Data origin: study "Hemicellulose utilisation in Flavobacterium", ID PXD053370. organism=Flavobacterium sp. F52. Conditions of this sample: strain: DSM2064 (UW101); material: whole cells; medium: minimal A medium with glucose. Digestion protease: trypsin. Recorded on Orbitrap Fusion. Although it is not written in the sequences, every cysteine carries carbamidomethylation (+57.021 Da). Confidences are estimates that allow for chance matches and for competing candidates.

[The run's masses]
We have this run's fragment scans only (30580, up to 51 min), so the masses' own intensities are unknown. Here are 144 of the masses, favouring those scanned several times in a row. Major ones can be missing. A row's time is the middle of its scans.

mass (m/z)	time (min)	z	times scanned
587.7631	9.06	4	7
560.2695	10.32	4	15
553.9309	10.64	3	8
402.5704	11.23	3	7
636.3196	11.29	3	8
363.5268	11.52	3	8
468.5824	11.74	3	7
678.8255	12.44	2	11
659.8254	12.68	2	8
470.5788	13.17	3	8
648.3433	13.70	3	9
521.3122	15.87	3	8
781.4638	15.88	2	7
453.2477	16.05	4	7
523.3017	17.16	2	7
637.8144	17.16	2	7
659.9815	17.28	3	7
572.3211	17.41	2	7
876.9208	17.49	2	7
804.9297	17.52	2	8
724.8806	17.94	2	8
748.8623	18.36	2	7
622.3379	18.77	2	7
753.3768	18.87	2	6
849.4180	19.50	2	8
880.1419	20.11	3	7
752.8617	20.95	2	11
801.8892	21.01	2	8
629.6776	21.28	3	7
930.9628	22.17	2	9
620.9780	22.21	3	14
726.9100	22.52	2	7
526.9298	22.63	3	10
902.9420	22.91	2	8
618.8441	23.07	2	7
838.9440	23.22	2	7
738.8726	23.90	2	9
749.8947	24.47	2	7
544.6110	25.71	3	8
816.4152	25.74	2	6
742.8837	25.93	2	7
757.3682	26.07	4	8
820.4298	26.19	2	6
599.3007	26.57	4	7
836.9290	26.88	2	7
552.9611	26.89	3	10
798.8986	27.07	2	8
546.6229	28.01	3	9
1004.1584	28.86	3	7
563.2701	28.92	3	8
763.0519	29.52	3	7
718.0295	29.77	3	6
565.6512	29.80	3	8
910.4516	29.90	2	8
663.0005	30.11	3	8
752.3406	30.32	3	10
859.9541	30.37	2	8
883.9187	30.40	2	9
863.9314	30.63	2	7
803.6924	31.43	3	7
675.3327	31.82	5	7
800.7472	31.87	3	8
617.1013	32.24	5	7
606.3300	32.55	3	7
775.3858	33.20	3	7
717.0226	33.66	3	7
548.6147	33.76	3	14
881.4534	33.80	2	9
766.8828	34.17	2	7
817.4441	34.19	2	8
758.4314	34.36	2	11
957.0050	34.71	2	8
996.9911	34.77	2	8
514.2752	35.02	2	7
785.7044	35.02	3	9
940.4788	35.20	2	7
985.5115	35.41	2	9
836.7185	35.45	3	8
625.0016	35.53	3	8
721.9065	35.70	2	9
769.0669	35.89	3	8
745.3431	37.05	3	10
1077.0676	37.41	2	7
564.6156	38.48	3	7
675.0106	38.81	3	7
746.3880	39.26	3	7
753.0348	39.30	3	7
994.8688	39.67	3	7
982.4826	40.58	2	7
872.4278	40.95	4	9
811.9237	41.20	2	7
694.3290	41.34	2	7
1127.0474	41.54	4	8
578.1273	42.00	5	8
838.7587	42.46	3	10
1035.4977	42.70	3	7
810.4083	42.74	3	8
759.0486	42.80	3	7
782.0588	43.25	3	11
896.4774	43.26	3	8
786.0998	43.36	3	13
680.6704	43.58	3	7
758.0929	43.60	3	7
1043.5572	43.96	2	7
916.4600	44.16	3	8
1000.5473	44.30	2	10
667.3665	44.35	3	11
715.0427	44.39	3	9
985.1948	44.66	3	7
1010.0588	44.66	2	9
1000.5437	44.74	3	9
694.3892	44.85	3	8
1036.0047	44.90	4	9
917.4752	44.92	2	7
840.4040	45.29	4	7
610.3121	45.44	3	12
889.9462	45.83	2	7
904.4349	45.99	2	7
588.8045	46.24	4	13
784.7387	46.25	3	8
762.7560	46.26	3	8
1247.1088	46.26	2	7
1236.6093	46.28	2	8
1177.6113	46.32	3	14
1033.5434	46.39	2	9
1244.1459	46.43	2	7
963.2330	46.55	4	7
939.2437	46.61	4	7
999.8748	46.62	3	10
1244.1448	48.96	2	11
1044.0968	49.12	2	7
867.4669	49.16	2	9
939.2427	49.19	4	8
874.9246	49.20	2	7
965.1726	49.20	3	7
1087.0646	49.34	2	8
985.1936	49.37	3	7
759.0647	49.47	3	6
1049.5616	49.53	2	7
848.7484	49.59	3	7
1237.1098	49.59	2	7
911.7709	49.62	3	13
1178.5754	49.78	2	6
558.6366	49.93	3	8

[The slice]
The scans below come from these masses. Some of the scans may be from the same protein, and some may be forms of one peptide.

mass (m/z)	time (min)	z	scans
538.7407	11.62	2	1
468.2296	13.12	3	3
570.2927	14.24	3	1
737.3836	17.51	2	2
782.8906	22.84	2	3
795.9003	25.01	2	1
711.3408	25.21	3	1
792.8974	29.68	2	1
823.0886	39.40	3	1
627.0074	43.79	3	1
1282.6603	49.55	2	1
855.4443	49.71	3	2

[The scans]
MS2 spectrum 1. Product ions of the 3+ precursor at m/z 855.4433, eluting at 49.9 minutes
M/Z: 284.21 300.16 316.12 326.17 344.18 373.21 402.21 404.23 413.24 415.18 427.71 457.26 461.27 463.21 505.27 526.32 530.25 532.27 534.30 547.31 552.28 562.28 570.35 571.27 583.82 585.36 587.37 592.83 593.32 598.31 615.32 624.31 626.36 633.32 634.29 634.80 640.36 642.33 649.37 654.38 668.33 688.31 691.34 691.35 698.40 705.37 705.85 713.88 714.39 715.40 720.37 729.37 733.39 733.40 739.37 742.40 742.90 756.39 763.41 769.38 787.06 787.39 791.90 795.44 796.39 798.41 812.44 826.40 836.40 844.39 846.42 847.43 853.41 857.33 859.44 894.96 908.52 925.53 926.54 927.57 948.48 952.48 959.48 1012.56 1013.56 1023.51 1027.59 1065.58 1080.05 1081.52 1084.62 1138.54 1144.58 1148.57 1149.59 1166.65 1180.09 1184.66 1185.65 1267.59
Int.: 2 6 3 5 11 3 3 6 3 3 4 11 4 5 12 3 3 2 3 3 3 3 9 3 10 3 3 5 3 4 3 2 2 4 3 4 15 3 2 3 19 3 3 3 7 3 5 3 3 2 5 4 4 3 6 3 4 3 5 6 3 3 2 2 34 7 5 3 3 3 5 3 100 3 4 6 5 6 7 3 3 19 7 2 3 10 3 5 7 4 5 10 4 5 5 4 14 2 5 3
Ion assignments:
ion	m/z
y(3)+ +TQR	404.23
y(4)+ +T	505.27
y(5)+ +Y	668.33
y(6)+ +A	739.37
y(7)+ +G	796.39
y(8)+ +G	853.41
y(9)+ +V	952.48
y(10)+ +E	1081.52
y(11)+ +G	1138.54
y(12)+ +E	1267.59
y(12)++	634.29
b(3)+ +LTE	344.18
b(4)+ +L	457.26
b(5)+ +L	570.35
b(6)+ +Q	698.40
b(8)+ +NL	925.53
b(9)+ +S	1012.56
b(3)-H2O+	326.17
b(10)-H2O+	1065.58
b(11)-H2O+	1166.65
internal-LEG	300.16
internal-LSAT	373.21
internal-EGEV	415.18
y(12)++ 13C	634.80
b(8)+ 13C	926.54
b(9)+ 13C	1013.56
Peptide call: LTELLQNLSATLEGEVGGAYTTQR (secure, 99%)
From: a variant or close relative of ATP synthase gamma chain (atpG, A0ABY0LAS5, Flavobacterium anhuiense)

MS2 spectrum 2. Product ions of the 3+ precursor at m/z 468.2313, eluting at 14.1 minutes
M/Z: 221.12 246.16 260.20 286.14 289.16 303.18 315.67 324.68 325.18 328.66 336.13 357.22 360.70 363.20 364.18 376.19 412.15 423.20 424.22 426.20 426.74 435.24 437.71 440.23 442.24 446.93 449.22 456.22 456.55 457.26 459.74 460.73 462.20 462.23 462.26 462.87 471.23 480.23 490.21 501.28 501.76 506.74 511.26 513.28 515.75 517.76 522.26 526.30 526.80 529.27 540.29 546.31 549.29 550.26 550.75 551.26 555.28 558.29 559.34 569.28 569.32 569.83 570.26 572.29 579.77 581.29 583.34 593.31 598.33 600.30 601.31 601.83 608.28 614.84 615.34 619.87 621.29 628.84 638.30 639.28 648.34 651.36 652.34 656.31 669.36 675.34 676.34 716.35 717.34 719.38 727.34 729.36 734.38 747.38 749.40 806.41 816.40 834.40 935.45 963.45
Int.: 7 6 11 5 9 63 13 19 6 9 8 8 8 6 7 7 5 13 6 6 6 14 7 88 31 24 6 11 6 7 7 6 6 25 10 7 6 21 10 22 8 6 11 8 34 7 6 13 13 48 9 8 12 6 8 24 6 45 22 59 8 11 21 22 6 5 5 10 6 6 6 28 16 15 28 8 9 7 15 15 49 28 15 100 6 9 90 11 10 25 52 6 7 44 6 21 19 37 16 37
Ion assignments:
ion	m/z
y(2)+ +AR	246.16
y(3)+ +G	303.18
y(4)+ +H	440.23
y(5)+ +E	569.28
y(6)+ +S	656.31
y(6)++	328.66
y(7)+ +A	727.34
y(7)++	364.18
y(8)++ +F	437.71
b(4)+	442.24
b(5)+ +S	529.27
b(6)+ +F	676.34
b(7)+ +A	747.38
b(8)+ +S	834.40
b(9)+ +E	963.45
b(10)++ +H	550.75
y(4)-NH3+	423.20
y(5)-H2O+	551.26
y(6)-H2O+	638.30
y(6)-NH3+	639.28
y(11)-NH3++	608.28
b(5)-H2O+	511.26
b(7)-H2O+	729.36
b(8)-H2O+	816.40
b(11)-H2O++	570.26
a(5)+	501.28
a(6)+	648.34
a(7)+	719.38
a(8)+	806.41
a(9)+	935.45
precursor-H2O+++	462.23
Peptide call: GIRDSFASEHGAR (secure, 99%)
From: ATP synthase gamma chain (atpG, A0ABY0LAS5, Flavobacterium anhuiense)

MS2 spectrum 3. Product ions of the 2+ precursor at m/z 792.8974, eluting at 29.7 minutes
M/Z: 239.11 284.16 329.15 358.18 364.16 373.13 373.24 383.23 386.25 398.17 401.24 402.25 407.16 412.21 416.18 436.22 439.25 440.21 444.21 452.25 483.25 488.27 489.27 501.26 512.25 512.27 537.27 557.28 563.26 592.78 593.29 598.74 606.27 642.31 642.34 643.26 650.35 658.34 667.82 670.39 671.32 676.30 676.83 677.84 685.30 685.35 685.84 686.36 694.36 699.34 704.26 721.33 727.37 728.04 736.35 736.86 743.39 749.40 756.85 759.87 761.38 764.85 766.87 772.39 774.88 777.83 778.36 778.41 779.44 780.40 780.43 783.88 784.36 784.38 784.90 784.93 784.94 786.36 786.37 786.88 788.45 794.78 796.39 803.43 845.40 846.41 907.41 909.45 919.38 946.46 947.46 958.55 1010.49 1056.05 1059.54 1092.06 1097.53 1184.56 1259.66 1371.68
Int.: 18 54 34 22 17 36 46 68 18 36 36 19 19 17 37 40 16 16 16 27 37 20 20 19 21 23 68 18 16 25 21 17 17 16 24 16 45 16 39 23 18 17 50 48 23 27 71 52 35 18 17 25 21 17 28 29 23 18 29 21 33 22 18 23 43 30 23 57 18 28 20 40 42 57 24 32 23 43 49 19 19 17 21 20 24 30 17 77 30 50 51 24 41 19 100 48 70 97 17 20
Ion assignments:
ion	m/z
y(4)+	436.22
y(5)+ +T	537.27
y(6)+ +I	650.35
y(7)+ +Q	778.41
y(8)+ +M	909.45
y(9)+ +T	1010.49
y(10)+ +S	1097.53
y(11)+ +S	1184.56
y(11)++	592.78
y(12)++ +V	642.31
y(13)++ +S	685.84
y(14)++ +T	736.35
b(4)+	401.24
b(5)+ +S	488.27
y(7)-NH3+	761.38
y(13)-H2O++	676.83
y(14)-H2O++	727.37
b(3)-H2O+	284.16
b(4)-H2O+	383.23
b(6)-H2O+	557.28
b(7)-H2O+	658.34
a(4)+	373.24
precursor-NH3++	784.38
internal-SSTM	407.16
Peptide call: ITSVSSTMQITSAMK (secure, 99%)
From: ATP synthase gamma chain (atpG, A0ABY0LAS5, Flavobacterium anhuiense)

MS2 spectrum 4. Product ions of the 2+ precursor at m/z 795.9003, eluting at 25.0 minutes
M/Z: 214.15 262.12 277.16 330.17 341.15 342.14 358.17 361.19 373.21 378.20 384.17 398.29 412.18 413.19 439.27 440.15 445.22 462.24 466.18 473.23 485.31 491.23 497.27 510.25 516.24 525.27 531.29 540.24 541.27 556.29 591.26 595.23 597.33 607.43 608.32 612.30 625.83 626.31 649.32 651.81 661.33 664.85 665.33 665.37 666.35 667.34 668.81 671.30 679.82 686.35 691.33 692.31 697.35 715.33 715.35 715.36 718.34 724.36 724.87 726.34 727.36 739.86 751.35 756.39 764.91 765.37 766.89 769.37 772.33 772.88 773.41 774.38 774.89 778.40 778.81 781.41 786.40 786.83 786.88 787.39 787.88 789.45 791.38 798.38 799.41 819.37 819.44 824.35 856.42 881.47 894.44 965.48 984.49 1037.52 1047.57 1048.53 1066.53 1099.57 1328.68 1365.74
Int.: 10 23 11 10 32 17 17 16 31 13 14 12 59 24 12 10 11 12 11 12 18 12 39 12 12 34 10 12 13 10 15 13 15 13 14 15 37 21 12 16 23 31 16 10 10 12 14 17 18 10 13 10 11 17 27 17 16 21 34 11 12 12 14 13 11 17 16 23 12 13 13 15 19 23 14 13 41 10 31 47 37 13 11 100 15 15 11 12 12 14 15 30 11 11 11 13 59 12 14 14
Ion assignments:
ion	m/z
y(8)+	965.48
y(9)+ +T	1066.53
y(11)++ +AI	625.83
b(3)+ +[Delta:H(2)C(2)]-AQD	341.15
b(4)+ +A	412.18
b(5)+ +I	525.27
b(6)+ +T	626.31
b(7)+ +A	697.35
b(9)+ +MR	984.49
b(10)++ +P	541.27
y(3)-NH3+	330.17
y(9)-H2O+	1048.53
b(12)-H2O++	649.32
a(5)+	497.27
precursor-NH3++	787.39
Peptide call: [Delta:H(2)C(2)]-AQDAITAMRPYAEK (probable, 90%)
From: ATP synthase gamma chain (atpG, A0ABY0LAS5, Flavobacterium anhuiense)

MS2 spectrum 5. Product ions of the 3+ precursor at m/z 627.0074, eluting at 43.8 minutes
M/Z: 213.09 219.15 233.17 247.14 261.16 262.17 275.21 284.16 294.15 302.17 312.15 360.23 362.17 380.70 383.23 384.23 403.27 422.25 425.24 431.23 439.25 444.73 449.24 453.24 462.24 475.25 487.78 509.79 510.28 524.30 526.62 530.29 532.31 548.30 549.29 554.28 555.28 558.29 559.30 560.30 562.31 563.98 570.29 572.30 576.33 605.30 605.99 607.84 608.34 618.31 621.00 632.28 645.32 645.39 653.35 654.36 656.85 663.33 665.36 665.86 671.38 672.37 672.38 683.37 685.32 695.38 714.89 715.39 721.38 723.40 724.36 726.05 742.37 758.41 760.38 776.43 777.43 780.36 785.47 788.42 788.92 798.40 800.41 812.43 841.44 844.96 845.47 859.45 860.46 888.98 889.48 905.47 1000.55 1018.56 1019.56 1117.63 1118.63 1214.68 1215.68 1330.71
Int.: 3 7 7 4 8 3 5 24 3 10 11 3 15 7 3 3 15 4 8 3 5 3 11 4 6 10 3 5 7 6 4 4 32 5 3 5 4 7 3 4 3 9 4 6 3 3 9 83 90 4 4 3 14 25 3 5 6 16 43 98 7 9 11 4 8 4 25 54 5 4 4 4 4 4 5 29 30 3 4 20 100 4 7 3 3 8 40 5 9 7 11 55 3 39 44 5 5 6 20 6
Ion assignments: no ion series assigned
Peptide call: unassigned
Seems to contain ions of: TSIFVDPVLEMIEGAKK (3+, m/z 626.34): y(2)+ 275.21, b(3)+ 302.17, y(4)+ 403.27, b(4)+ 449.24, y(5)+ 532.31, y(6)+ 645.39, b(6)+ 663.33, b(7)+ 760.38, y(7)+ 776.43, b(8)+ 859.45, y(8)+ 905.47, y(9)+ 1018.56, y(10)+ 1117.63, y(11)+ 1214.68

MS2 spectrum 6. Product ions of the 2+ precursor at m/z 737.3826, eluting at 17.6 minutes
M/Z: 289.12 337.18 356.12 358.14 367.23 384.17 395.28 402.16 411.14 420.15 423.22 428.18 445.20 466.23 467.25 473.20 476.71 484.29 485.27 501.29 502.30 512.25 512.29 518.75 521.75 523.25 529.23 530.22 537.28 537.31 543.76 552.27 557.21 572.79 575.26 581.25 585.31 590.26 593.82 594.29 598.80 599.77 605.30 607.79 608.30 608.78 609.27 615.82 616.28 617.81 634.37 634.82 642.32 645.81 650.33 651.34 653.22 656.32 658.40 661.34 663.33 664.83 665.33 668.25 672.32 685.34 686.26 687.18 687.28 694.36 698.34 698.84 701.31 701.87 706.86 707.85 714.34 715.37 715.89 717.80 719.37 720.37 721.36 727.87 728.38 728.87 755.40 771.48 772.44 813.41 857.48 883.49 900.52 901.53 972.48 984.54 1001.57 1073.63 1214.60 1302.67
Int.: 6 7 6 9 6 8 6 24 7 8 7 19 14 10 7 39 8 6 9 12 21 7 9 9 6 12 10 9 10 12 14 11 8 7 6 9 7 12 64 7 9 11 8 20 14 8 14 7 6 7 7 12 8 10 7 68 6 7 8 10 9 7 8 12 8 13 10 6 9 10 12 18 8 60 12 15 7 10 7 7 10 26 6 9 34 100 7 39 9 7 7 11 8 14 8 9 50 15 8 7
Ion assignments:
ion	m/z
y(4)+	502.30
y(5)+ +R	658.40
y(6)+ +L	771.48
y(7)+ +E	900.52
y(8)+ +T	1001.57
y(8)++	501.29
y(10)++ +NA	593.82
y(11)++ +D	651.34
y(12)++ +T	701.87
b(4)+	402.16
b(5)+ +A	473.20
b(9)+	972.48
b(10)++ +N	543.76
b(11)++ +Q	607.79
y(4)-NH3+	485.27
y(7)-NH3+	883.49
y(8)-NH3+	984.54
y(10)-NH3++	585.31
b(6)-NH3+	557.21
b(7)-NH3+	686.26
b(11)-H2O++	598.80
a(5)+	445.20
precursor-H2O++	728.38
precursor-NH3++	728.87
internal-LRNQ	512.29
Peptide call: ATDNATELRNQLK (secure, 99%)
From: a variant or close relative of ATP synthase gamma chain (atpG, A0ABY0LAS5, Flavobacterium anhuiense)

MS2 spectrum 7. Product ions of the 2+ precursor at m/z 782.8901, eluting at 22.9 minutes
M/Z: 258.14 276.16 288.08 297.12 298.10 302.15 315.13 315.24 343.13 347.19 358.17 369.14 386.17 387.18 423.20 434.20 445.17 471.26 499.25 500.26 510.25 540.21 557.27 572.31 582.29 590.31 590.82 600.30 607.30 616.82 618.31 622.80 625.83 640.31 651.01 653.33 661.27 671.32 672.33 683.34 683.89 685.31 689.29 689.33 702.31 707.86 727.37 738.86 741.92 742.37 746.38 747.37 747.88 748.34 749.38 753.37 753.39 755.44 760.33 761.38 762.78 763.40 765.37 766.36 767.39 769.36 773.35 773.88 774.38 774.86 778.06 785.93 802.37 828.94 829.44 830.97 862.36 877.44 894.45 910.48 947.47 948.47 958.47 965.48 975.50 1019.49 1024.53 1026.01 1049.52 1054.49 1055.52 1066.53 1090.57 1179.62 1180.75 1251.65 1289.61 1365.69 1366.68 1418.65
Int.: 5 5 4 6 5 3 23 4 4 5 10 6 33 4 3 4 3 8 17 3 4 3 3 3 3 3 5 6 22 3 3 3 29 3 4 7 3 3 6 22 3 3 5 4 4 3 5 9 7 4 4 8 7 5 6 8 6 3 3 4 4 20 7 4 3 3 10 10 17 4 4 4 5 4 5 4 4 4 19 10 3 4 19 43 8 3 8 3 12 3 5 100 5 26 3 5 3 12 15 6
Compared with scan 4, the neutral mass is about 26.02 Da lighter. Shared peaks include scan 4's y(8)+, y(9)+ and y(11)++. Moved by the same mass: scan 4's b(3)+ to 315.13, b(4)+ to 386.17, b(5)+ to 499.25, b(6)+ to 600.30, b(7)+ to 671.32.
Ion assignments:
ion	m/z
y(2)+ +EK	276.16
y(3)+ +A	347.19
y(4)+ +Y	510.25
y(5)+ +P	607.30
y(6)+ +R	763.40
y(7)+ +M	894.45
y(8)+ +A	965.48
y(9)+ +T	1066.53
y(10)+ +I	1179.62
y(10)++	590.31
y(11)++ +A	625.83
y(12)+ +D	1365.69
y(12)++	683.34
y(13)++ +Q	747.37
b(3)+ +AQD	315.13
b(4)+ +A	386.17
b(5)+ +I	499.25
b(6)+ +T	600.30
b(7)+ +A	671.32
b(8)+ +M	802.37
b(9)+ +R	958.47
b(10)+ +P	1055.52
b(12)+ +YA	1289.61
b(13)+ +E	1418.65
y(2)-H2O+	258.14
y(6)-NH3+	746.38
y(8)-H2O+	947.47
y(8)-NH3+	948.47
y(9)-NH3+	1049.52
y(11)-H2O++	616.82
y(13)-NH3++	738.86
b(3)-H2O+	297.12
b(3)-NH3+	298.10
b(4)-NH3+	369.14
b(6)-H2O+	582.29
b(7)-H2O+	653.33
a(4)+	358.17
a(5)+	471.26
precursor-H2O++	773.88
precursor-NH3++	774.38
y(12)+ 13C	1366.68
Peptide call: AQDAITAMRPYAEK (secure, 99%)
From: ATP synthase gamma chain (atpG, A0ABY0LAS5, Flavobacterium anhuiense)

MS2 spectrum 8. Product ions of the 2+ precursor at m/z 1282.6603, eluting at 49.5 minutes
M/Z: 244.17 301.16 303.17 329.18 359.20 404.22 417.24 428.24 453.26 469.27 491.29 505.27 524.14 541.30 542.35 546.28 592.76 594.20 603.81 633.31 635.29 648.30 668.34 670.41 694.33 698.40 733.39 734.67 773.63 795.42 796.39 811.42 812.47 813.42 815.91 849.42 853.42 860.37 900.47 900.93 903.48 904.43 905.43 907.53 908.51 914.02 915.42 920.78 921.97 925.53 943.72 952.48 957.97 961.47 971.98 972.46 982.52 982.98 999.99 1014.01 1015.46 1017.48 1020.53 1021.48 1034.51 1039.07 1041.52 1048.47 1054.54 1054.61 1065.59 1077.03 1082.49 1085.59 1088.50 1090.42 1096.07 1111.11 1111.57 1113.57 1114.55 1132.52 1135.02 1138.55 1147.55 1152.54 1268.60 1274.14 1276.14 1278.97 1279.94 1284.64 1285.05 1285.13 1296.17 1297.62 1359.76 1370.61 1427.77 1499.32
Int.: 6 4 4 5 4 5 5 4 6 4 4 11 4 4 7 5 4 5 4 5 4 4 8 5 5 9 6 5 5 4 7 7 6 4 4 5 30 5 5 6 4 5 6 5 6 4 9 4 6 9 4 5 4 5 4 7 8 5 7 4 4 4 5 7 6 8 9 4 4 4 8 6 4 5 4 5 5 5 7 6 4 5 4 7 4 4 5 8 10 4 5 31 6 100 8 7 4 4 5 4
The same neutral mass as scan 1, in a different charge state and at about the same time. Recurring here: scan 1's b(8)+, y(3)+, y(4)+, y(5)+, y(7)+, y(8)+, y(9)+ and y(11)+.
Ion assignments:
ion	m/z
y(2)+ +QR	303.17
y(3)+ +T	404.22
y(4)+ +T	505.27
y(5)+ +Y	668.34
y(7)+ +GA	796.39
y(8)+ +G	853.42
y(9)+ +V	952.48
y(11)+ +GE	1138.55
y(20)++	1054.54
b(6)+	698.40
b(8)+ +NL	925.53
b(7)-NH3+	795.42
b(8)-H2O+	907.53
b(8)-NH3+	908.51
b(10)-H2O+	1065.59
a(6)+	670.41
precursor-NH3++	1274.14
Peptide call: LTELLQNLSATLEGEVGGAYTTQR (probable, 90%)
From: a variant or close relative of ATP synthase gamma chain (atpG, A0ABY0LAS5, Flavobacterium anhuiense)

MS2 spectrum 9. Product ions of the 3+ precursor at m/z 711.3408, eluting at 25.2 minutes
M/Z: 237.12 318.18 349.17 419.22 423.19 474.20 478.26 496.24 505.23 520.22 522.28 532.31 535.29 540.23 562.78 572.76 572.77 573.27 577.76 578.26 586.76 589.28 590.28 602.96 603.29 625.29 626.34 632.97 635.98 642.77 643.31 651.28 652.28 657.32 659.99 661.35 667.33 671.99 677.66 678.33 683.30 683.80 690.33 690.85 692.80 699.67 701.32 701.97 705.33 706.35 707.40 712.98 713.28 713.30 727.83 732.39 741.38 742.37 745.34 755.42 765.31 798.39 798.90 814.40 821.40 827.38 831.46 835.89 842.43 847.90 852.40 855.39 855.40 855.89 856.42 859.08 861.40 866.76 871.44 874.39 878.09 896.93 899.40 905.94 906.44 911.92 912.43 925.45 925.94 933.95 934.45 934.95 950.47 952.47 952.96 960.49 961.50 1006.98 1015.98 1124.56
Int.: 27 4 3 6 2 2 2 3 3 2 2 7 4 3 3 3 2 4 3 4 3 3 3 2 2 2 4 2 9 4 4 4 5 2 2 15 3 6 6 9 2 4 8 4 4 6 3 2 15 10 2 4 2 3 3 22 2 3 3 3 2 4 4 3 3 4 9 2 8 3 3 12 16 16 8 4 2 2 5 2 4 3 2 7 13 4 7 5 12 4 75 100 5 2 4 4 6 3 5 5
Ion assignments:
ion	m/z
y(3)+ +GNK	318.18
y(4)+ +T	419.22
y(5)+ +L	532.31
y(6)+ +E	661.35
y(7)+ +A	732.39
y(8)+ +V	831.46
y(9)+ +E	960.49
y(11)++ +KY	626.34
y(12)++ +E	690.85
y(13)++ +T	741.38
y(14)++ +N	798.39
y(15)++ +N	855.40
y(16)++ +T	905.94
y(17)++ +G	934.45
y(18)++ +Y	1015.98
y(18)+++	677.66
b(4)+	423.19
b(6)+ +NN	651.28
b(9)++ +TEK	505.23
b(10)++ +Y	586.76
y(16)-H2O++	896.93
y(17)-H2O++	925.45
y(17)-NH3++	925.94
y(18)-H2O++	1006.98
b(10)-H2O++	577.76
b(10)-NH3++	578.26
b(11)-NH3++	642.77
b(13)-NH3++	727.83
b(16)-NH3++	899.40
a(2)+	237.12
precursor-H2O+++	705.33
y(14)++ 13C	798.90
y(16)++ 13C	906.44
y(17)++ 13C	934.95
Peptide call: TYGTNNTEKYEVAELTGNK (secure, 99%)

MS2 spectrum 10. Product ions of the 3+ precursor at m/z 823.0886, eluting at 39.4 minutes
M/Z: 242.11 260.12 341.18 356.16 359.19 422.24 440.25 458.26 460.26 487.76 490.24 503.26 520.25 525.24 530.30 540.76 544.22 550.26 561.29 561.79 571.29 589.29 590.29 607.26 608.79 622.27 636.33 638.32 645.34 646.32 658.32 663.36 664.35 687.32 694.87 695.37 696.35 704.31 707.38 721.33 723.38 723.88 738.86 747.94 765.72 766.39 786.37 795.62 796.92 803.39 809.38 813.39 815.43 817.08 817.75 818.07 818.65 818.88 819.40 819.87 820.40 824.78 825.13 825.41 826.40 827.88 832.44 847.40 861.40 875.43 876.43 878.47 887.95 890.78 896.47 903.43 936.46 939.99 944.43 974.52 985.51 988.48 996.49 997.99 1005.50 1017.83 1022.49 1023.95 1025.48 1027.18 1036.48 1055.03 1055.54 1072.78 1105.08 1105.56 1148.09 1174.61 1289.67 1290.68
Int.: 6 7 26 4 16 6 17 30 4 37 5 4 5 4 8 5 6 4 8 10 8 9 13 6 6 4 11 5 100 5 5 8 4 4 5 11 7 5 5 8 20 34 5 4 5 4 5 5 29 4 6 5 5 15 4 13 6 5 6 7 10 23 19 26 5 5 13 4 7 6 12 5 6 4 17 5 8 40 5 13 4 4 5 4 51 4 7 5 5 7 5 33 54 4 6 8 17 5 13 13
Ion assignments:
ion	m/z
y(5)+	663.36
y(8)+ +PVD	974.52
y(8)++	487.76
y(9)++ +F	561.29
y(11)+ +PA	1289.67
y(11)++	645.34
y(12)++ +V	694.87
y(13)++ +G	723.38
y(14)++ +F	796.92
y(15)++ +A	832.44
y(16)++ +Q	896.47
y(17)++ +S	939.99
y(18)++ +M	1005.50
y(19)++ +V	1055.03
y(21)++ +SV	1148.09
b(3)+ +TAS	260.12
b(4)+ +V	359.19
b(5)+ +V	458.26
b(6)+ +M	589.29
b(9)+ +SQA	875.43
b(10)+ +F	1022.49
y(10)-H2O+	1174.61
y(11)-H2O++	636.33
y(16)-NH3++	887.95
y(18)-H2O++	996.49
b(3)-H2O+	242.11
b(4)-H2O+	341.18
b(5)-H2O+	440.25
b(6)-H2O+	571.29
b(7)-H2O+	658.32
b(8)-H2O+	786.37
precursor-H2O+++	817.08
internal-PVDTH	550.26
y(9)++ 13C	561.79
y(13)++ 13C	723.88
y(19)++ 13C	1055.54
y(11)+ 13C	1290.68
Peptide call: TASVVMSQAFGVPAFPVDTHIHR (secure, 99%)
From: Endonuclease III (nth, A0AAC9CXB5, Flavobacterium anhuiense)

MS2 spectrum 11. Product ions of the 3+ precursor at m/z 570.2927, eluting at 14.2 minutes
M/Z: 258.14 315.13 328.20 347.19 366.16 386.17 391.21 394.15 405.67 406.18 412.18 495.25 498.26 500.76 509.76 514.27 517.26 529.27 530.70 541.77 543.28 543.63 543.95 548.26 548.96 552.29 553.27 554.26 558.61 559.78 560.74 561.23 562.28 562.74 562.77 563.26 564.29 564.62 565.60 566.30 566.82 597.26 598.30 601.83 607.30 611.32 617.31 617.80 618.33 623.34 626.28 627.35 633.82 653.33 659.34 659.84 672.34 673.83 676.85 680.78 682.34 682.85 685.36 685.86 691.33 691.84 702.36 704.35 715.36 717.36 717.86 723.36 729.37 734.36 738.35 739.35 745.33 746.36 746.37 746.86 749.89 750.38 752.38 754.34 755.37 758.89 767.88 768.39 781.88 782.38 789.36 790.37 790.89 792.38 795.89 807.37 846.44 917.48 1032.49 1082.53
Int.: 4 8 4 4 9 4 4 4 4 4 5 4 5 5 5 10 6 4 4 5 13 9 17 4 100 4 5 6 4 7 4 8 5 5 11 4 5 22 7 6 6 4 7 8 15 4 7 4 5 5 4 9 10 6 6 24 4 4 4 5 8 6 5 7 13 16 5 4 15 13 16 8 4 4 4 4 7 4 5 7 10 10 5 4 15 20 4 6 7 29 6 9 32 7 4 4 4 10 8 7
Ion assignments:
ion	m/z
y(3)+ +AEK	347.19
y(5)+ +PY	607.30
y(9)+	1082.53
y(9)++	541.77
y(10)++ +I	598.30
y(11)++ +A	633.82
y(12)++ +D	691.33
y(13)++ +Q	755.37
y(14)++ +A	790.89
b(3)+ +KAQ	328.20
b(5)+ +DA	514.27
b(6)+ +I	627.35
b(13)++	717.36
b(14)++ +E	781.88
y(2)-H2O+	258.14
y(6)-NH3+	746.37
y(7)-CH4SO+	846.44
y(8)-CH4SO+	917.48
y(12)-CH4SO++	659.34
y(12)-H2O++	682.34
y(13)-CH4SO++	723.36
y(13)-H2O++	746.36
y(13)-NH3++	746.86
y(14)-CH4SO++	758.89
y(14)-NH3++	782.38
b(8)-H2O++	391.21
b(10)-NH3++	543.28
precursor-CH4SO+++	548.96
precursor-H2O+++	564.29
precursor-NH3+++	564.62
internal-AQD	315.13
internal-AQDA	386.17
y(12)++ 13C	691.84
b(13)++ 13C	717.86
Peptide call: KAQDAITAM[Oxidation]RPYAEK (secure, 99%)
From: ATP synthase gamma chain (atpG, A0ABY0LAS5, Flavobacterium anhuiense)

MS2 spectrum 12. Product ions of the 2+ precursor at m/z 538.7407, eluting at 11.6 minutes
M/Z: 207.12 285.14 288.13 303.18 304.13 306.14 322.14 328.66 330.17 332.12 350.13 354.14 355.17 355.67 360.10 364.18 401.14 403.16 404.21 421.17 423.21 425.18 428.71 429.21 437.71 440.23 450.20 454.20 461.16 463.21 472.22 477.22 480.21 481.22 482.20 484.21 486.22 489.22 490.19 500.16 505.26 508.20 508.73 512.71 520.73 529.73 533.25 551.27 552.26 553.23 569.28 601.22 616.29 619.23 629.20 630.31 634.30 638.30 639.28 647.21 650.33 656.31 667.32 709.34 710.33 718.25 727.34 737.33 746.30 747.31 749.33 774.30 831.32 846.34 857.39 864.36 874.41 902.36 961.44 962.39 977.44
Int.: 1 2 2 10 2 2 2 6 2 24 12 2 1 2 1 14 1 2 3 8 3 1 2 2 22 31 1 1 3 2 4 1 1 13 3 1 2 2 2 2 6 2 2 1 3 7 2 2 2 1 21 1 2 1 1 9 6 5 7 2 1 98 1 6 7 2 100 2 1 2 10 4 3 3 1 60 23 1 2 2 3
Against scan 2, the neutral mass is about 326.21 Da lighter. Recurring here: scan 2's y(3)+, y(4)+, y(5)+, y(6)+, y(6)++, y(7)+, y(7)++ and y(8)++. Shifted by that mass: scan 2's b(6)+ to 350.13 (b(3)+ here), b(7)+ to 421.17 (b(4)+ here), b(8)+ to 508.20 (b(5)+ here).
Ion assignments:
ion	m/z
y(3)+ +GAR	303.18
y(4)+ +H	440.23
y(5)+ +E	569.28
y(5)++	285.14
y(6)+ +S	656.31
y(6)++	328.66
y(7)+ +A	727.34
y(7)++	364.18
y(8)+ +F	874.41
y(8)++	437.71
y(9)+ +S	961.44
y(9)++	481.22
b(3)+ +DSF	350.13
b(4)+ +A	421.17
b(5)+ +S	508.20
b(7)+ +EH	774.30
b(8)+ +G	831.32
b(9)+ +A	902.36
y(4)-NH3+	423.21
y(5)-H2O+	551.27
y(6)-H2O+	638.30
y(6)-NH3+	639.28
y(7)-H2O+	709.34
y(7)-NH3+	710.33
y(7)-H2O++	355.17
y(8)-NH3+	857.39
y(8)-H2O++	428.71
y(9)-H2O++	472.22
b(3)-H2O+	332.12
b(4)-H2O+	403.16
b(5)-H2O+	490.19
b(6)-H2O+	619.23
a(3)+	322.14
a(7)+	746.30
precursor-H2O++	529.73
internal-SFA-H2O	288.13
internal-SFA	306.14
internal-SEH	354.14
internal-ASEH	425.18
Peptide call: DSFASEHGAR (secure, 99%)
From: ATP synthase gamma chain (atpG, A0ABY0LAS5, Flavobacterium anhuiense)

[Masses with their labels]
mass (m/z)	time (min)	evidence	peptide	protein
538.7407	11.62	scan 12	DSFASEHGAR	atpG
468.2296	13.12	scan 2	GIRDSFASEHGAR	atpG
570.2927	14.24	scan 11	KAQDAITAM[Oxidation]RPYAEK	atpG
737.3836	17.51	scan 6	ATDNATELRNQLK	a variant or close relative of atpG
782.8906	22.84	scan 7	AQDAITAMRPYAEK	atpG
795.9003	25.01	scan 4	[Delta:H(2)C(2)]-AQDAITAMRPYAEK	atpG
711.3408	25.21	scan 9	TYGTNNTEKYEVAELTGNK	-
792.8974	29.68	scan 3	ITSVSSTMQITSAMK	atpG
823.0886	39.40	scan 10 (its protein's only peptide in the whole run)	TASVVMSQAFGVPAFPVDTHIHR	nth (rests on one peptide)
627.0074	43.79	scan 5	unassigned	-
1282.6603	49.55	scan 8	LTELLQNLSATLEGEVGGAYTTQR	a variant or close relative of atpG
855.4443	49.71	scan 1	LTELLQNLSATLEGEVGGAYTTQR	a variant or close relative of atpG

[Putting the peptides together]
- Scans 1, 2, 3, 4, 6, 7, 8, 11 and 12: 7 peptides of ATP synthase gamma chain (atpG, A0ABY0LAS5, Flavobacterium anhuiense) or of its close relatives.